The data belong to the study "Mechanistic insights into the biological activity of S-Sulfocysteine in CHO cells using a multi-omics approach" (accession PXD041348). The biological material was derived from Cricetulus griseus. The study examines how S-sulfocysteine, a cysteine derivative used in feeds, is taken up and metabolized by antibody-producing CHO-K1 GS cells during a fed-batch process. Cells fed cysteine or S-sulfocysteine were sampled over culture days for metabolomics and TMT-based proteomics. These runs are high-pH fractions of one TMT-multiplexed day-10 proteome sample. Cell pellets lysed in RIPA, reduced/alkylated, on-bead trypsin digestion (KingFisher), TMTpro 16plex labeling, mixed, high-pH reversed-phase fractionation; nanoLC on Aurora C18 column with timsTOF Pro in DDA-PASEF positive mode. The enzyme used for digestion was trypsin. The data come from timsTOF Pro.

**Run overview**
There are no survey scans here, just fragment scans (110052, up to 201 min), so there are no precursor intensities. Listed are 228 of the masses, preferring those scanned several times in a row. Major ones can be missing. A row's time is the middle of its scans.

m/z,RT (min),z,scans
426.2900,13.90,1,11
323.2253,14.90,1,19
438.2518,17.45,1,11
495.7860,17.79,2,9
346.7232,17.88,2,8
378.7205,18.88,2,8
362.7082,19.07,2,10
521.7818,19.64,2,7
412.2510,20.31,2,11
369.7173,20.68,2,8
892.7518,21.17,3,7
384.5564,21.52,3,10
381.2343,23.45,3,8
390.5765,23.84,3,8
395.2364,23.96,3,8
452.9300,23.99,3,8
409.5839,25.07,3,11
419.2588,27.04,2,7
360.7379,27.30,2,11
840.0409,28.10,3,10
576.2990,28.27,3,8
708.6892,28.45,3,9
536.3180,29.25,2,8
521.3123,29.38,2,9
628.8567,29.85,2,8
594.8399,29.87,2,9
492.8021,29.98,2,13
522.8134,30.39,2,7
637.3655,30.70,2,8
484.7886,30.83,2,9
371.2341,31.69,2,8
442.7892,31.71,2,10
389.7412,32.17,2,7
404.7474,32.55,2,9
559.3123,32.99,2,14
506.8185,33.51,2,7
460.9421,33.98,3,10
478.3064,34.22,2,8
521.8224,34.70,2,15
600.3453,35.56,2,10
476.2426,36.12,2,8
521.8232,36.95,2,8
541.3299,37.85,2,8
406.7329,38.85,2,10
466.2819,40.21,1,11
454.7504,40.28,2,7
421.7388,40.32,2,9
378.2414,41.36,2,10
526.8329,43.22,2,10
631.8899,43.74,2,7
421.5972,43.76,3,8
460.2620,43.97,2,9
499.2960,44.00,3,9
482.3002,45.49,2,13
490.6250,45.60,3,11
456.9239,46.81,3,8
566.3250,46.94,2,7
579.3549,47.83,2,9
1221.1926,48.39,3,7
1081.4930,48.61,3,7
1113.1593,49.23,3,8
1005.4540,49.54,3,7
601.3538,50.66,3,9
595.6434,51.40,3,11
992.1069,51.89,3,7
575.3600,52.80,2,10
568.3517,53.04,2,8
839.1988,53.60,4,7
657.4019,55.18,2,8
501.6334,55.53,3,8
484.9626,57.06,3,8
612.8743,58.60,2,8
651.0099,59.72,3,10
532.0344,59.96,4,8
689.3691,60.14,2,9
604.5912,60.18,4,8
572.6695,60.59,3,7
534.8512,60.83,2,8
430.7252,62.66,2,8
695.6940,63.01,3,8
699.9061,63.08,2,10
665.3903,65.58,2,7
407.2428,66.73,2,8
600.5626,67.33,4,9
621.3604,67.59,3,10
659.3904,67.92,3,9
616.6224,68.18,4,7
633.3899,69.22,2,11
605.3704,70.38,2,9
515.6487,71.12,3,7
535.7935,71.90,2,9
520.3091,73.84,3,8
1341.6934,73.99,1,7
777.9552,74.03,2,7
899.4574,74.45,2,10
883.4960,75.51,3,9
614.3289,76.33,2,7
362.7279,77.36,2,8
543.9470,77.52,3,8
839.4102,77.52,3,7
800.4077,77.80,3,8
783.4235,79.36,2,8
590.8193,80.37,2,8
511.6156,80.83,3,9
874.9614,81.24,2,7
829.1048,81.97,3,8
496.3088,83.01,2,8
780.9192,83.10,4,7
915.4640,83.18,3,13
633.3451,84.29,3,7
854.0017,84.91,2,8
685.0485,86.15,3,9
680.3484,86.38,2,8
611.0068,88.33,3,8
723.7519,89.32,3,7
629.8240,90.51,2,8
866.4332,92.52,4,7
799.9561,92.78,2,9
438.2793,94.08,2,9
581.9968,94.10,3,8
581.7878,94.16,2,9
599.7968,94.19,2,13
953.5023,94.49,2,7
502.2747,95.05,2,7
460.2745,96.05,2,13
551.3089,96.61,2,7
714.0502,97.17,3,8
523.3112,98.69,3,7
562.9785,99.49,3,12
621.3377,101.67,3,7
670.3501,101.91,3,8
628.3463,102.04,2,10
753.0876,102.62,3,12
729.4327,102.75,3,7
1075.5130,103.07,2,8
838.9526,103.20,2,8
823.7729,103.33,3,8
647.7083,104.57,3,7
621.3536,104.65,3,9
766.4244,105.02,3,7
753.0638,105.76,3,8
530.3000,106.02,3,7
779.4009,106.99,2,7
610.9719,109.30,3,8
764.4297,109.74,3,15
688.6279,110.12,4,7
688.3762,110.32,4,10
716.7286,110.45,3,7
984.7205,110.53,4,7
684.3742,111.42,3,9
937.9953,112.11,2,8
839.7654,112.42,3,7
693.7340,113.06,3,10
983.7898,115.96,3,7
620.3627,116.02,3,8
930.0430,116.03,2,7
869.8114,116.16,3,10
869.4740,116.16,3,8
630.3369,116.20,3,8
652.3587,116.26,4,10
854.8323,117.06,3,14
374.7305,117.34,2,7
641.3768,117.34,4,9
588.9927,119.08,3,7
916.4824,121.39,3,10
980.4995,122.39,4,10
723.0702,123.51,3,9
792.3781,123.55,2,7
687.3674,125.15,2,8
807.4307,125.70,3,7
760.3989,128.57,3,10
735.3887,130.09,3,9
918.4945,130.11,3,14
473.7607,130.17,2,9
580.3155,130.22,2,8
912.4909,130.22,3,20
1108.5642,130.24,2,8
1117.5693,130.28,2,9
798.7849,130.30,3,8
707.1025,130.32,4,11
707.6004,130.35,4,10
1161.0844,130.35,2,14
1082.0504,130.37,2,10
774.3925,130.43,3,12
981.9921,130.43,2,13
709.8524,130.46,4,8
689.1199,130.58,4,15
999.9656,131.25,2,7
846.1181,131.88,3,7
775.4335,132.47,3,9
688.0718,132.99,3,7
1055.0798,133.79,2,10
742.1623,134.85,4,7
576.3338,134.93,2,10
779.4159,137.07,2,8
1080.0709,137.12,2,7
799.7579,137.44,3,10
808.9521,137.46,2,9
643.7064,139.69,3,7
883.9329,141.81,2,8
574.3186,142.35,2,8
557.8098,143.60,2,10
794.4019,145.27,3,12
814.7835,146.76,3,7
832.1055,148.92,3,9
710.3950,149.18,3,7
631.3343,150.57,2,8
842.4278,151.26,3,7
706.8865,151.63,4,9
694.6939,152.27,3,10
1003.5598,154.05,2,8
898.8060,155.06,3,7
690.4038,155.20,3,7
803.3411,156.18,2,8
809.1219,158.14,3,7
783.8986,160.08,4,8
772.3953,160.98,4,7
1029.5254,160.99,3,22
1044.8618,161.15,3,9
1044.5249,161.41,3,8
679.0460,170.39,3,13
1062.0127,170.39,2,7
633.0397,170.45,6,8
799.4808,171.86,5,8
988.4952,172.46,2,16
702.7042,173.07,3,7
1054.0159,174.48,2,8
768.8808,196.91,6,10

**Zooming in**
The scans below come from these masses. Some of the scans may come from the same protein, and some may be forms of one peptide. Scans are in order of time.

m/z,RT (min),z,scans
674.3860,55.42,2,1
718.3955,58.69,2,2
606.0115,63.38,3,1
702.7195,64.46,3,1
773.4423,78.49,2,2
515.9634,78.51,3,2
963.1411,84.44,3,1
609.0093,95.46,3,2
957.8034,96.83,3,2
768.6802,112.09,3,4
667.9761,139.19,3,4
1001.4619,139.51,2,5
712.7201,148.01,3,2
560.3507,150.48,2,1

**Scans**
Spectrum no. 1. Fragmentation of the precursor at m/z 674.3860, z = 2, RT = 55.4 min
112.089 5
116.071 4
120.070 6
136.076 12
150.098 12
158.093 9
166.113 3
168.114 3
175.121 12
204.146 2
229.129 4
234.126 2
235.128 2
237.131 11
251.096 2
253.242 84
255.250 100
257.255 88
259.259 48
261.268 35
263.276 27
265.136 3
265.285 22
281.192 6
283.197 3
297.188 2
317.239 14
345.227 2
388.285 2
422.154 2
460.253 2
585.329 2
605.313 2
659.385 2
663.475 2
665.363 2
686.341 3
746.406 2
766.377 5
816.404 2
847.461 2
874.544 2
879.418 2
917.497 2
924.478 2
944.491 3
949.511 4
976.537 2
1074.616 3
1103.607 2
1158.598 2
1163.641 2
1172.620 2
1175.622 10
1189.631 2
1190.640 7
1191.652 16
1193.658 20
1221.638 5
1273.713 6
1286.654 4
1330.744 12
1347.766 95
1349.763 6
Candidate: unknown

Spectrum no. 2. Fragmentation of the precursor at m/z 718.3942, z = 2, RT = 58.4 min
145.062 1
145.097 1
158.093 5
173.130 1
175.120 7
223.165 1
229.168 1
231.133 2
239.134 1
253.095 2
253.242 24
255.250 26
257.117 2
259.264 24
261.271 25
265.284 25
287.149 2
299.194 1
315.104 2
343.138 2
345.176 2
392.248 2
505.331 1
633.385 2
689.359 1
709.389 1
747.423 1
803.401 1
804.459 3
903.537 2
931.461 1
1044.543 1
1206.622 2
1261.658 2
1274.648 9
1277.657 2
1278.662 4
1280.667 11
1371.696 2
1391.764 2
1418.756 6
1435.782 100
Candidate: (tmtpro)-SLQNGVTAADR
Confidence: very likely, 90%
Source protein: Regulator of nonsense transcripts 1 (Upf1, A0A9J7F8A5)
What each peak is:
175.120,y1+
689.359,y7+
345.176,y7++
803.401,y8+
931.461,y9+
1044.543,y10+
392.248,b1+
505.331,b2+
633.385,b3+
747.423,b4+
804.459,b5+
903.537,b6+
1261.658,b10+
158.093,y1-NH3+
709.389,precursor-H2O++
1435.782,precursor+

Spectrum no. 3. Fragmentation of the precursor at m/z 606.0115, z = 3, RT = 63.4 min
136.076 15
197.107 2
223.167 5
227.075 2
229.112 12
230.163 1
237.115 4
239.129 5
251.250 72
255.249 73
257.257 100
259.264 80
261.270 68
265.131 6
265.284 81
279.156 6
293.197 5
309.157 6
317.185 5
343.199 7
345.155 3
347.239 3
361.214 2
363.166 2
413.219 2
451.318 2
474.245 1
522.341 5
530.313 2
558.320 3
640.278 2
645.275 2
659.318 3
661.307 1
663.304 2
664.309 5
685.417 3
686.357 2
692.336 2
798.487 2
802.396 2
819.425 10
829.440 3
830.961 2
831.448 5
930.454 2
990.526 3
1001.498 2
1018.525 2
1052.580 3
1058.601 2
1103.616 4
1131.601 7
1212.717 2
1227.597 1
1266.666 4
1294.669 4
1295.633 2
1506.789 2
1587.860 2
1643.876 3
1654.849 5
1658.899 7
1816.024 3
Candidate: (tmtpro)-GGREDQALYAK(tmtpro)
Confidence: very likely, 90%
Source protein: 2'-deoxynucleoside 5'-phosphate N-hydrolase 1 (Dnph1, G3HYT5)
What each peak is:
451.318,y1+
685.417,y3+
819.425,b5+
474.245,b6++
1018.525,b7+
1131.601,b8+
1294.669,b9+
802.396,b5-NH3+
930.454,b6-NH3+
1001.498,b7-NH3+
990.526,a7+
1103.616,a8+
1266.666,a9+
1816.024,precursor+
136.076,imm(Y)

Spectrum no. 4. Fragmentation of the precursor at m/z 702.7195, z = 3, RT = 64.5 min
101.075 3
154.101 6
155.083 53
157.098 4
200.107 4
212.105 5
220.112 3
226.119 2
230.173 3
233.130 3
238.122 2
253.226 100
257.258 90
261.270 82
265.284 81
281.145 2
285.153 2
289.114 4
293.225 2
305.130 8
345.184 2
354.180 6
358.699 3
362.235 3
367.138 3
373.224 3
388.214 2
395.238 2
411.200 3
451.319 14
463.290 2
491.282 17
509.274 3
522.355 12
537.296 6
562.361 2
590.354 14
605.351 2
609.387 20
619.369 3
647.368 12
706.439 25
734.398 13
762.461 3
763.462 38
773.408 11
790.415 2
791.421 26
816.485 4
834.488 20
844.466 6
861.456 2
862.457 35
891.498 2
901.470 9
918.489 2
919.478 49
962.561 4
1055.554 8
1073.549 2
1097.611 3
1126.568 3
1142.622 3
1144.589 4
Candidate: (tmtpro)-GEVGSGAGPGAQAGPSAK(tmtpro)
Confidence: near certain, 99%
Source protein: Ubiquitin carboxyl-terminal hydrolase 19 (Usp19, A0A9J7FXB4)
What each peak is:
451.319,y1+
522.355,y2+
609.387,y3+
706.439,y4+
763.462,y5+
962.561,y7+
362.235,b1+
491.282,b2+
647.368,b4+
734.398,b5+
791.421,b6+
862.457,b7+
919.478,b8+
1073.549,b10+
1144.589,b11+
816.485,y6-H2O+
537.296,y9-NH3++
773.408,b6-H2O+
901.470,b8-H2O+
1126.568,b11-H2O+
619.369,a4+
155.083,int(GP)
157.098,int(VG)
226.119,int(AGP)

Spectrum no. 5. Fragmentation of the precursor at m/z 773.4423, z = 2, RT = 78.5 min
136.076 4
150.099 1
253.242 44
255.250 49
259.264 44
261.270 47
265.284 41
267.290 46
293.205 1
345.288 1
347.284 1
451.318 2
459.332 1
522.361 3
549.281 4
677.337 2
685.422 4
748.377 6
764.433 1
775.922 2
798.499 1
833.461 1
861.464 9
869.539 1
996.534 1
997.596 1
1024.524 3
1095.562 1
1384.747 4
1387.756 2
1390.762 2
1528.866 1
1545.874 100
Against scan 3, the neutral mass is about 270.14 Da lighter. Shared peaks include scan 3's y1+ and y3+. Shifted by that mass: that scan's b5+ to 549.281 (b2+ here), b7+ to 748.377 (b4+ here), b8+ to 861.464 (b5+ here), b9+ to 1024.524 (b6+ here).
Candidate: (tmtpro)-EDQALYAK(tmtpro)
Confidence: very likely, 90%
Source protein: 2'-deoxynucleoside 5'-phosphate N-hydrolase 1 (Dnph1, G3HYT5)
What each peak is:
451.318,y1+
522.361,y2+
685.422,y3+
798.499,y4+
869.539,y5+
997.596,y6+
549.281,b2+
677.337,b3+
748.377,b4+
861.464,b5+
1024.524,b6+
1095.562,b7+
833.461,a5+
996.534,a6+
764.433,precursor-H2O++
1545.874,precursor+
136.076,imm(Y)

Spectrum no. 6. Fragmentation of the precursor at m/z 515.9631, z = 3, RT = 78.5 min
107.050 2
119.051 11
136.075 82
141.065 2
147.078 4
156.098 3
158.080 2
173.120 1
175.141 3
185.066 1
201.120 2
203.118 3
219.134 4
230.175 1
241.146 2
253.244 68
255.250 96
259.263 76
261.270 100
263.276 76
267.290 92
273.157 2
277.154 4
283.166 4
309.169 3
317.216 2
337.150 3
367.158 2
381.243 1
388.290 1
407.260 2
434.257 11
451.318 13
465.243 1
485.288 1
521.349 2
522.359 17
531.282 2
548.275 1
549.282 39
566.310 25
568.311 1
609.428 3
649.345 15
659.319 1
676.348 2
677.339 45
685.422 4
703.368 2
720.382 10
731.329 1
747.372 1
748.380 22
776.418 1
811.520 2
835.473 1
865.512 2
The same neutral mass as scan 5, at another charge and at about the same time. Recurring here: scan 5's b2+, b3+, b4+, y1+, y2+ and y3+.
Candidate: (tmtpro)-EDQALYAK(tmtpro)
Confidence: near certain, 99%
Source protein: 2'-deoxynucleoside 5'-phosphate N-hydrolase 1 (Dnph1, G3HYT5)
What each peak is:
451.318,y1+
522.359,y2+
685.422,y3+
434.257,b1+
549.282,b2+
677.339,b3+
748.380,b4+
531.282,b2-H2O+
659.319,b3-H2O+
649.345,a3+
720.382,a4+
136.075,imm(Y)

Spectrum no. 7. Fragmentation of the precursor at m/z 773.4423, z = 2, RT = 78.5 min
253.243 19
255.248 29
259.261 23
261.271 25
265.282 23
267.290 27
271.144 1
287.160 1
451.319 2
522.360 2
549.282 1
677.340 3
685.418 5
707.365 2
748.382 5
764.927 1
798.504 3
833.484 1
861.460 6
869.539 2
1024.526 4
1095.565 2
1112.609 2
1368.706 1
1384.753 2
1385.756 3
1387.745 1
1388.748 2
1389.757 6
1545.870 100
The same precursor as scan 5 and at about the same time. The peaks in common include scan 5's b5+, b6+, b7+, y1+, y2+, y3+, y4+ and y5+.
Candidate: (tmtpro)-EDQALYAK(tmtpro)
Confidence: very likely, 90%
Source protein: 2'-deoxynucleoside 5'-phosphate N-hydrolase 1 (Dnph1, G3HYT5)
What each peak is:
451.319,y1+
522.360,y2+
685.418,y3+
798.504,y4+
869.539,y5+
549.282,b2+
677.340,b3+
748.382,b4+
861.460,b5+
1024.526,b6+
1095.565,b7+
764.927,precursor-NH3++
1545.870,precursor+

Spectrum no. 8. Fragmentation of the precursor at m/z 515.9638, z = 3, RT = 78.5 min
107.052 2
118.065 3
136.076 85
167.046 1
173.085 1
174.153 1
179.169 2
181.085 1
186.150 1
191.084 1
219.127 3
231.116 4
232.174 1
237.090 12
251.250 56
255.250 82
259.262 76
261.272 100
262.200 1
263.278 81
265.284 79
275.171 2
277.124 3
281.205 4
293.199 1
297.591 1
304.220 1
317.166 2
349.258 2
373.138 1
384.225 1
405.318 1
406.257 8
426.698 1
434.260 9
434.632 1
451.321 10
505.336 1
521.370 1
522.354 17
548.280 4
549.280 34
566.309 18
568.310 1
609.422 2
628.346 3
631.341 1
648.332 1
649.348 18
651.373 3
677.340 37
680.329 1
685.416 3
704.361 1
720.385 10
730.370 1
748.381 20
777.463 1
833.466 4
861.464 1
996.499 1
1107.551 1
Same neutral mass as scan 5, at another charge and at about the same time. Recurring here: that scan's b2+, b3+, b4+, b5+, y1+, y2+ and y3+.
Candidate: (tmtpro)-EDQALYAK(tmtpro)
Confidence: near certain, 99%
Source protein: 2'-deoxynucleoside 5'-phosphate N-hydrolase 1 (Dnph1, G3HYT5)
What each peak is:
451.321,y1+
522.354,y2+
685.416,y3+
434.260,b1+
549.280,b2+
677.340,b3+
748.381,b4+
861.464,b5+
505.336,y2-NH3+
730.370,b4-H2O+
406.257,a1+
649.348,a3+
720.385,a4+
833.466,a5+
136.076,imm(Y)

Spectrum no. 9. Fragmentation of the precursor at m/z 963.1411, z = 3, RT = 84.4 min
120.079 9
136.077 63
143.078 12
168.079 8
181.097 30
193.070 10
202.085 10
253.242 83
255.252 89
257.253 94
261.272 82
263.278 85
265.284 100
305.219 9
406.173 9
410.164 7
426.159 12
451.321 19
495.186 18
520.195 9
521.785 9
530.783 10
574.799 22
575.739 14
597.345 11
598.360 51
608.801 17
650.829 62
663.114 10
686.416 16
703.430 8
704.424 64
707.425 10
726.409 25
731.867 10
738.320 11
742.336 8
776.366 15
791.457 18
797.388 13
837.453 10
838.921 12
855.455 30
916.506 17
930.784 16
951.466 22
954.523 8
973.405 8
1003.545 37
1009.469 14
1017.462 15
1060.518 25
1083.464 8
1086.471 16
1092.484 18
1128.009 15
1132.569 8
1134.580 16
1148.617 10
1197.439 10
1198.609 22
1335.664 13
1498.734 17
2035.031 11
Candidate: (tmtpro)-LGTQPDSGSSTYQENYEQM(ox)K(tmtpro)
Confidence: near certain, 99%
Source protein: Methylcrotonoyl-CoA carboxylase beta chain, mitochondrial (Mccc2, G3HIT4)
What each peak is:
451.321,y1+
598.360,y2+
726.409,y3+
855.455,y4+
1132.569,y6+
1092.484,y16++
704.424,b4+
916.506,b6+
1003.545,b7+
1335.664,b11+
1498.734,b12+
791.457,y4-CH4SO+
837.453,y4-H2O+
954.523,y5-CH4SO+
1083.464,y16-H2O++
686.416,b4-H2O+
136.077,imm(Y)

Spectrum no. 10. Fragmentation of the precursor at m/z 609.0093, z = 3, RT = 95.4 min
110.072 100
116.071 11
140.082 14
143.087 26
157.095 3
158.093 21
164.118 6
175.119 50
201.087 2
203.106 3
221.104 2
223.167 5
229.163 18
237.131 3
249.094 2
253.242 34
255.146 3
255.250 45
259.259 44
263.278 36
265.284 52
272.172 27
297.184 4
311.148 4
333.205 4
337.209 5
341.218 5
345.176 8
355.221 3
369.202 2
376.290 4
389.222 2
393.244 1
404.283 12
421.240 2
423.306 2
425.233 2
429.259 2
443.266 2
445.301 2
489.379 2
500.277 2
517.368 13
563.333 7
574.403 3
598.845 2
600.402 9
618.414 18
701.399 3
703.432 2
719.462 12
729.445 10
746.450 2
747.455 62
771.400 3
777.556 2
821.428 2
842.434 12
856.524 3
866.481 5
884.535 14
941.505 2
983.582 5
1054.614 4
Candidate: (tmtpro)-VLTEHVAAAELDPR
Confidence: near certain, 99%
Source protein: 2'-deoxynucleoside 5'-phosphate N-hydrolase 1 (Dnph1, G3HYT5)
What each peak is:
175.119,y1+
272.172,y2+
500.277,y4+
771.400,y7+
842.434,y8+
941.505,y9+
404.283,b1+
517.368,b2+
618.414,b3+
747.455,b4+
983.582,b6+
1054.614,b7+
563.333,b8++
598.845,b9++
158.093,y1-NH3+
255.146,y2-NH3+
600.402,b3-H2O+
729.445,b4-H2O+
376.290,a1+
719.462,a4+
201.087,int(AE)
110.072,imm(H)

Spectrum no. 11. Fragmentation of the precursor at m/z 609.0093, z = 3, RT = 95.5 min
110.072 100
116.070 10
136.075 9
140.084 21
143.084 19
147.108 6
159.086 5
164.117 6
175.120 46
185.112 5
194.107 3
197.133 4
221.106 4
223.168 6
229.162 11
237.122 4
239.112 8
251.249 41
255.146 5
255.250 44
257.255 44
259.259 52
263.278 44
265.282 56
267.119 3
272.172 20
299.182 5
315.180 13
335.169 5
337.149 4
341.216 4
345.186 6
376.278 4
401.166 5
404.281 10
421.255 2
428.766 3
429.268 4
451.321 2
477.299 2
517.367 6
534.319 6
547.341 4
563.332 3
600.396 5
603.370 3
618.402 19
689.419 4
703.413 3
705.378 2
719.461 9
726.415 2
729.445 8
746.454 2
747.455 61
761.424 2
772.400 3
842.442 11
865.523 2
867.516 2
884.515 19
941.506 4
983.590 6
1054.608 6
The same precursor as scan 10 and at about the same time. Recurring here: scan 10's b4+, b6+, b7+, b8++, y1+, y2+, y8+ and y9+.
Candidate: (tmtpro)-VLTEHVAAAELDPR
Confidence: near certain, 99%
Source protein: 2'-deoxynucleoside 5'-phosphate N-hydrolase 1 (Dnph1, G3HYT5)
What each peak is:
175.120,y1+
272.172,y2+
842.442,y8+
941.506,y9+
404.281,b1+
517.367,b2+
747.455,b4+
884.515,b5+
983.590,b6+
1054.608,b7+
563.332,b8++
255.146,y2-NH3+
600.396,b3-H2O+
729.445,b4-H2O+
719.461,a4+
110.072,imm(H)

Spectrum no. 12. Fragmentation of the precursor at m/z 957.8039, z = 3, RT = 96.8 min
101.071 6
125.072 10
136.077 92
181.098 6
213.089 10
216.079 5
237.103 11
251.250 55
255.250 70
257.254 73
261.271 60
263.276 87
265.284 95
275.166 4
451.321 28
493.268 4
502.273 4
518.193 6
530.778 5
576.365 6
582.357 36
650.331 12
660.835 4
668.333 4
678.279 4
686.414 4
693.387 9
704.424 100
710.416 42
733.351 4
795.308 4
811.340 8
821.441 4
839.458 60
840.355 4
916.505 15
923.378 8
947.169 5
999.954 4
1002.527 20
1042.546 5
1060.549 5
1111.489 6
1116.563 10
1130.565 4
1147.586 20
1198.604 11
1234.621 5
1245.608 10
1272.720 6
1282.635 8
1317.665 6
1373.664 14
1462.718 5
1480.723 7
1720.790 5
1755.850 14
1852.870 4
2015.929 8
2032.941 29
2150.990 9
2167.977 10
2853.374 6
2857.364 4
Compared with scan 9, this peptide measures about 16.01 Da lighter. Recurring here: scan 9's b4+, b6+ and y1+. Shifted by that mass: that scan's y2+ to 582.357, y4+ to 839.458, y6+ to 1116.563.
Candidate: (tmtpro)-LGTQPDSGSSTYQENYEQMK(tmtpro)
Confidence: near certain, 99%
Source protein: Methylcrotonoyl-CoA carboxylase beta chain, mitochondrial (Mccc2, G3HIT4)
What each peak is:
451.321,y1+
582.357,y2+
710.416,y3+
839.458,y4+
1002.527,y5+
1116.563,y6+
1245.608,y7+
1373.664,y8+
2167.977,y16+
576.365,b3+
704.424,b4+
916.505,b6+
1060.549,b8+
1147.586,b9+
1234.621,b10+
2032.941,b16+
693.387,y3-NH3+
821.441,y4-H2O+
686.414,b4-H2O+
1042.546,b8-H2O+
1130.565,b9-NH3+
1317.665,b11-H2O+
1480.723,b12-H2O+
2015.929,b16-NH3+
101.071,imm(Q)
136.077,imm(Y)

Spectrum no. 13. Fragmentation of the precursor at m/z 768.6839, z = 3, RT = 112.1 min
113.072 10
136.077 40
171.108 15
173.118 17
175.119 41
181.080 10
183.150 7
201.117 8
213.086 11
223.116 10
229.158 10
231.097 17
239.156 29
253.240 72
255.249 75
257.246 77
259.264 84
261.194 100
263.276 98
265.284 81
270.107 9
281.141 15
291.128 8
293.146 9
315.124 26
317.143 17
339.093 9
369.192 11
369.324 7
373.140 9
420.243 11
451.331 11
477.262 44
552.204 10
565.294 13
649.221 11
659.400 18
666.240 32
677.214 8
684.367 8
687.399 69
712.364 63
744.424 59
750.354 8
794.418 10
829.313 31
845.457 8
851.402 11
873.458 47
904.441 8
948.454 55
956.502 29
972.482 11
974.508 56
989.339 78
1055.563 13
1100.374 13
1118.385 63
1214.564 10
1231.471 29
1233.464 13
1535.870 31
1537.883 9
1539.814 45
Candidate: (tmtpro)-DGPLGETVLEC(cam)YNC(cam)GC(cam)R
Confidence: near certain, 99%
Source protein: Regulator of nonsense transcripts 1 (Upf1, A0A9J7F8A5)
What each peak is:
175.119,y1+
552.204,y4+
666.240,y5+
829.313,y6+
989.339,y7+
1118.385,y8+
1231.471,y9+
420.243,b1+
477.262,b2+
687.399,b4+
744.424,b5+
873.458,b6+
974.508,b7+
649.221,y5-NH3+
1100.374,y8-H2O+
956.502,b7-H2O+
1055.563,b8-H2O+
136.077,imm(Y)

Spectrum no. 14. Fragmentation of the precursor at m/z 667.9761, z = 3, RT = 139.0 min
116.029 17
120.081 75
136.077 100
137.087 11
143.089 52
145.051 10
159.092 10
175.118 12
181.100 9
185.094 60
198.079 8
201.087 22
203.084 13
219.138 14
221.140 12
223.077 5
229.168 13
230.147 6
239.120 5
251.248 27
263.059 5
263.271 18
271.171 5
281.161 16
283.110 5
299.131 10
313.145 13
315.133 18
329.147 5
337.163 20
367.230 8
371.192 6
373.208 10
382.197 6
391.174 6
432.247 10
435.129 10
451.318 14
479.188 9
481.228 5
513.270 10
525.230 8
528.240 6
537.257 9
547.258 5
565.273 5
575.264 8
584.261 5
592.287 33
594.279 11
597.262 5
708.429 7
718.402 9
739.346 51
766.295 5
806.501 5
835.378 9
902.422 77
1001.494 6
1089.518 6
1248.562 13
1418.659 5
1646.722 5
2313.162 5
Candidate: (ac)-AAAAEQGLC(cam)SVYFC(cam)GSIR
Confidence: very likely, 90%
Source protein: 2'-deoxynucleoside 5'-phosphate N-hydrolase 1 (Dnph1, G3HYT5)
What each peak is:
175.118,y1+
592.287,y5+
739.346,y6+
902.422,y7+
1001.494,y8+
1248.562,y10+
1418.659,y12+
185.094,b2+
584.261,b6+
575.264,y5-NH3+
201.087,int(AE)
315.133,int(EQG)
329.147,int(AEQ)
120.081,imm(F)
136.077,imm(Y)

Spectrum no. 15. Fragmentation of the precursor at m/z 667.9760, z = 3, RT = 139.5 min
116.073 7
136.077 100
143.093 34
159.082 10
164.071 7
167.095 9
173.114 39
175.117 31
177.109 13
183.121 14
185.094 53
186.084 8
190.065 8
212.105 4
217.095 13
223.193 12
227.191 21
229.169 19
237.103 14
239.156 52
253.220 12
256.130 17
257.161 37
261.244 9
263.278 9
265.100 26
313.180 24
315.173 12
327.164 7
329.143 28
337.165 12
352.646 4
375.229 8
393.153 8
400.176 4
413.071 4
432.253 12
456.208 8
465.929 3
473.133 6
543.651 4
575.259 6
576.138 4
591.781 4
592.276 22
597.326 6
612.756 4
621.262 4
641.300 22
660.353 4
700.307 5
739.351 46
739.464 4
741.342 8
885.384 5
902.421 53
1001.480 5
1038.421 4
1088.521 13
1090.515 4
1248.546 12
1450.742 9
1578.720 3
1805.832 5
Same precursor as scan 14. Recurring here: scan 14's b2+, y1+, y5+, y6+, y7+, y8+ and y10+.
Candidate: (ac)-AAAAEQGLC(cam)SVYFC(cam)GSIR
Confidence: near certain, 99%
Source protein: 2'-deoxynucleoside 5'-phosphate N-hydrolase 1 (Dnph1, G3HYT5)
What each peak is:
175.117,y1+
375.229,y3+
432.253,y4+
592.276,y5+
739.351,y6+
902.421,y7+
1001.480,y8+
1088.521,y9+
1248.546,y10+
185.094,b2+
256.130,b3+
327.164,b4+
456.208,b5+
641.300,b7+
575.259,y5-NH3+
885.384,y7-NH3+
329.143,int(AEQ)
136.077,imm(Y)

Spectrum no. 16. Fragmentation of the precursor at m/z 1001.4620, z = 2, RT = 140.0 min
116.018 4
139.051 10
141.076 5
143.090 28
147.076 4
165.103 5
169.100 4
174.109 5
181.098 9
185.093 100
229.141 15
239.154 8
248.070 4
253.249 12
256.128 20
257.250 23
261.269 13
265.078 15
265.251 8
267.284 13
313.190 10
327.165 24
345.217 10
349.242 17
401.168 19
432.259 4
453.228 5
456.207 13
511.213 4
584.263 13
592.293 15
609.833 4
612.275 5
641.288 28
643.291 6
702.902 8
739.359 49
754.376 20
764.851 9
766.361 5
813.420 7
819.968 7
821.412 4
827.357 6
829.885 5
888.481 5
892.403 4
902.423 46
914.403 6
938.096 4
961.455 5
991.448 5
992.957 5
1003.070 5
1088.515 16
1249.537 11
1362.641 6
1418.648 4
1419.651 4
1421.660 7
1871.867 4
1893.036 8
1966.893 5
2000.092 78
The same neutral mass as scan 14, in a different charge state. Recurring here: scan 14's b2+, b6+, y5+, y6+, y7+ and y12+.
Candidate: (ac)-AAAAEQGLC(cam)SVYFC(cam)GSIR
Confidence: near certain, 99%
Source protein: 2'-deoxynucleoside 5'-phosphate N-hydrolase 1 (Dnph1, G3HYT5)
What each peak is:
432.259,y4+
592.293,y5+
739.359,y6+
902.423,y7+
1088.515,y9+
1418.648,y12+
185.093,b2+
256.128,b3+
327.165,b4+
456.207,b5+
584.263,b6+
641.288,b7+
754.376,b8+
914.403,b9+
764.851,y13-H2O++
829.885,y14-NH3++
1871.867,y17-NH3+
992.957,precursor-NH3++
248.070,int(C(cam)S)
1419.651,y12+ isotope

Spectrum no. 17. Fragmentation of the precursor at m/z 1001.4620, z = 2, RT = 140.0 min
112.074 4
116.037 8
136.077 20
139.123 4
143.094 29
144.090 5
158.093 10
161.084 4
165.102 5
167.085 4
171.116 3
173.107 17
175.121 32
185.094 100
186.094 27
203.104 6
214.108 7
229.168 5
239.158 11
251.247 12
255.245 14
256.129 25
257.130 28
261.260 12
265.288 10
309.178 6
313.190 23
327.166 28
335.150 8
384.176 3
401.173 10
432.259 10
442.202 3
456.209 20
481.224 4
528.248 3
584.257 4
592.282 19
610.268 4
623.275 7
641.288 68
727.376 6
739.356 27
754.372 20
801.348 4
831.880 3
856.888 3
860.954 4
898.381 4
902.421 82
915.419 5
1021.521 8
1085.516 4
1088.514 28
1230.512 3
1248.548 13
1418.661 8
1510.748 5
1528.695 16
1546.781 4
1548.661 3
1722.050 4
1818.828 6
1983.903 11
The same precursor as scan 16 and at about the same time. Shared peaks include that scan's b7+, b8+, y4+, y5+, y6+, y7+, y9+ and y12+.
Candidate: (ac)-AAAAEQGLC(cam)SVYFC(cam)GSIR
Confidence: near certain, 99%
Source protein: 2'-deoxynucleoside 5'-phosphate N-hydrolase 1 (Dnph1, G3HYT5)
What each peak is:
175.121,y1+
432.259,y4+
592.282,y5+
739.356,y6+
902.421,y7+
1088.514,y9+
1248.548,y10+
1418.661,y12+
185.094,b2+
256.129,b3+
327.166,b4+
456.209,b5+
584.257,b6+
641.288,b7+
754.372,b8+
158.093,y1-NH3+
1528.695,y13-H2O+
623.275,b7-H2O+
136.077,imm(Y)

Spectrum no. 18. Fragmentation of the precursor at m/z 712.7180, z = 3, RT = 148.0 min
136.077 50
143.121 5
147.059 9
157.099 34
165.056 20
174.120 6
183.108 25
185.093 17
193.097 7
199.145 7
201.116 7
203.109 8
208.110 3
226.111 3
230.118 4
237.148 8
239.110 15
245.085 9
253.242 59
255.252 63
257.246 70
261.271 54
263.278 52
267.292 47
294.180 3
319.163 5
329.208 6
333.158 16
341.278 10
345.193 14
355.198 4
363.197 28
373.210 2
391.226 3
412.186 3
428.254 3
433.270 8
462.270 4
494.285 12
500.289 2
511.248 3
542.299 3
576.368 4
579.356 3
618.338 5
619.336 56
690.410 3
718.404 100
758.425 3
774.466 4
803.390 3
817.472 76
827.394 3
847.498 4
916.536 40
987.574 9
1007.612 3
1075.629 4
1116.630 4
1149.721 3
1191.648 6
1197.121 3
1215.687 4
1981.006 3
Candidate: (tmtpro)-QADVVVAEVTQPSLGVGY
Confidence: very likely, 85%
Source protein: 2'-deoxynucleoside 5'-phosphate N-hydrolase 1 (Dnph1, G3HYT5)
What each peak is:
433.270,b1+
619.336,b3+
718.404,b4+
817.472,b5+
916.536,b6+
987.574,b7+
1116.630,b8+
1215.687,b9+
803.390,y8-NH3+
690.410,a4+
355.198,int(PSLG)
136.077,imm(Y)

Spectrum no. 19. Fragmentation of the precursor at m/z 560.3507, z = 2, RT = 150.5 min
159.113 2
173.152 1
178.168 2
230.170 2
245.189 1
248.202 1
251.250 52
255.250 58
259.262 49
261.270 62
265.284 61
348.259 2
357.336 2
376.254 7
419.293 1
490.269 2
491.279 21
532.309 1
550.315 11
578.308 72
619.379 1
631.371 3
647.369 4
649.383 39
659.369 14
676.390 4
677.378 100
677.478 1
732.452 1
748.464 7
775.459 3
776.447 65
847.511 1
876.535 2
Candidate: (tmtpro)-ADSVVVLL
Confidence: near certain, 98%
Source protein: Regulator of nonsense transcripts 1 (Upf1, A0A9J7F8A5)
What each peak is:
245.189,y2+
376.254,b1+
491.279,b2+
578.308,b3+
677.378,b4+
776.447,b5+
659.369,b4-H2O+
348.259,a1+
550.315,a3+
649.383,a4+

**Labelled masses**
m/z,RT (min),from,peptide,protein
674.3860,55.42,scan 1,no label,-
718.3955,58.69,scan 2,(tmtpro)-SLQNGVTAADR,Upf1
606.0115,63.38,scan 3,(tmtpro)-GGREDQALYAK(tmtpro),Dnph1
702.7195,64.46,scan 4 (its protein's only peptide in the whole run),(tmtpro)-GEVGSGAGPGAQAGPSAK(tmtpro),Usp19 (rests on one peptide)
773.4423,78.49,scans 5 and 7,(tmtpro)-EDQALYAK(tmtpro),Dnph1
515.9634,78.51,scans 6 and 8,(tmtpro)-EDQALYAK(tmtpro),Dnph1
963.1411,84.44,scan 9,(tmtpro)-LGTQPDSGSSTYQENYEQM(ox)K(tmtpro),Mccc2
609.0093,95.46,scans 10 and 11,(tmtpro)-VLTEHVAAAELDPR,Dnph1
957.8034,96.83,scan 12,(tmtpro)-LGTQPDSGSSTYQENYEQMK(tmtpro),Mccc2
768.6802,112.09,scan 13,(tmtpro)-DGPLGETVLEC(cam)YNC(cam)GC(cam)R,Upf1
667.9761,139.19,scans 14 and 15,(ac)-AAAAEQGLC(cam)SVYFC(cam)GSIR,Dnph1
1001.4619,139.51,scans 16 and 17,(ac)-AAAAEQGLC(cam)SVYFC(cam)GSIR,Dnph1
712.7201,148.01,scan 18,(tmtpro)-QADVVVAEVTQPSLGVGY,Dnph1
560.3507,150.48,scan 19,(tmtpro)-ADSVVVLL,Upf1

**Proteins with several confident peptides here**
- Scans 2, 13 and 19: 3 peptides of Regulator of nonsense transcripts 1 (Upf1, A0A9J7F8A5). These scans cover residues 168-184, 196-203 and 733-743 of its 1131 residues.
- Scans 3, 5, 6, 7, 8, 10, 11, 14, 15, 16, 17 and 18: 5 peptides of 2'-deoxynucleoside 5'-phosphate N-hydrolase 1 (Dnph1, G3HYT5). These scans cover residues 2-30, 41-54 and 75-92 of its 163 residues.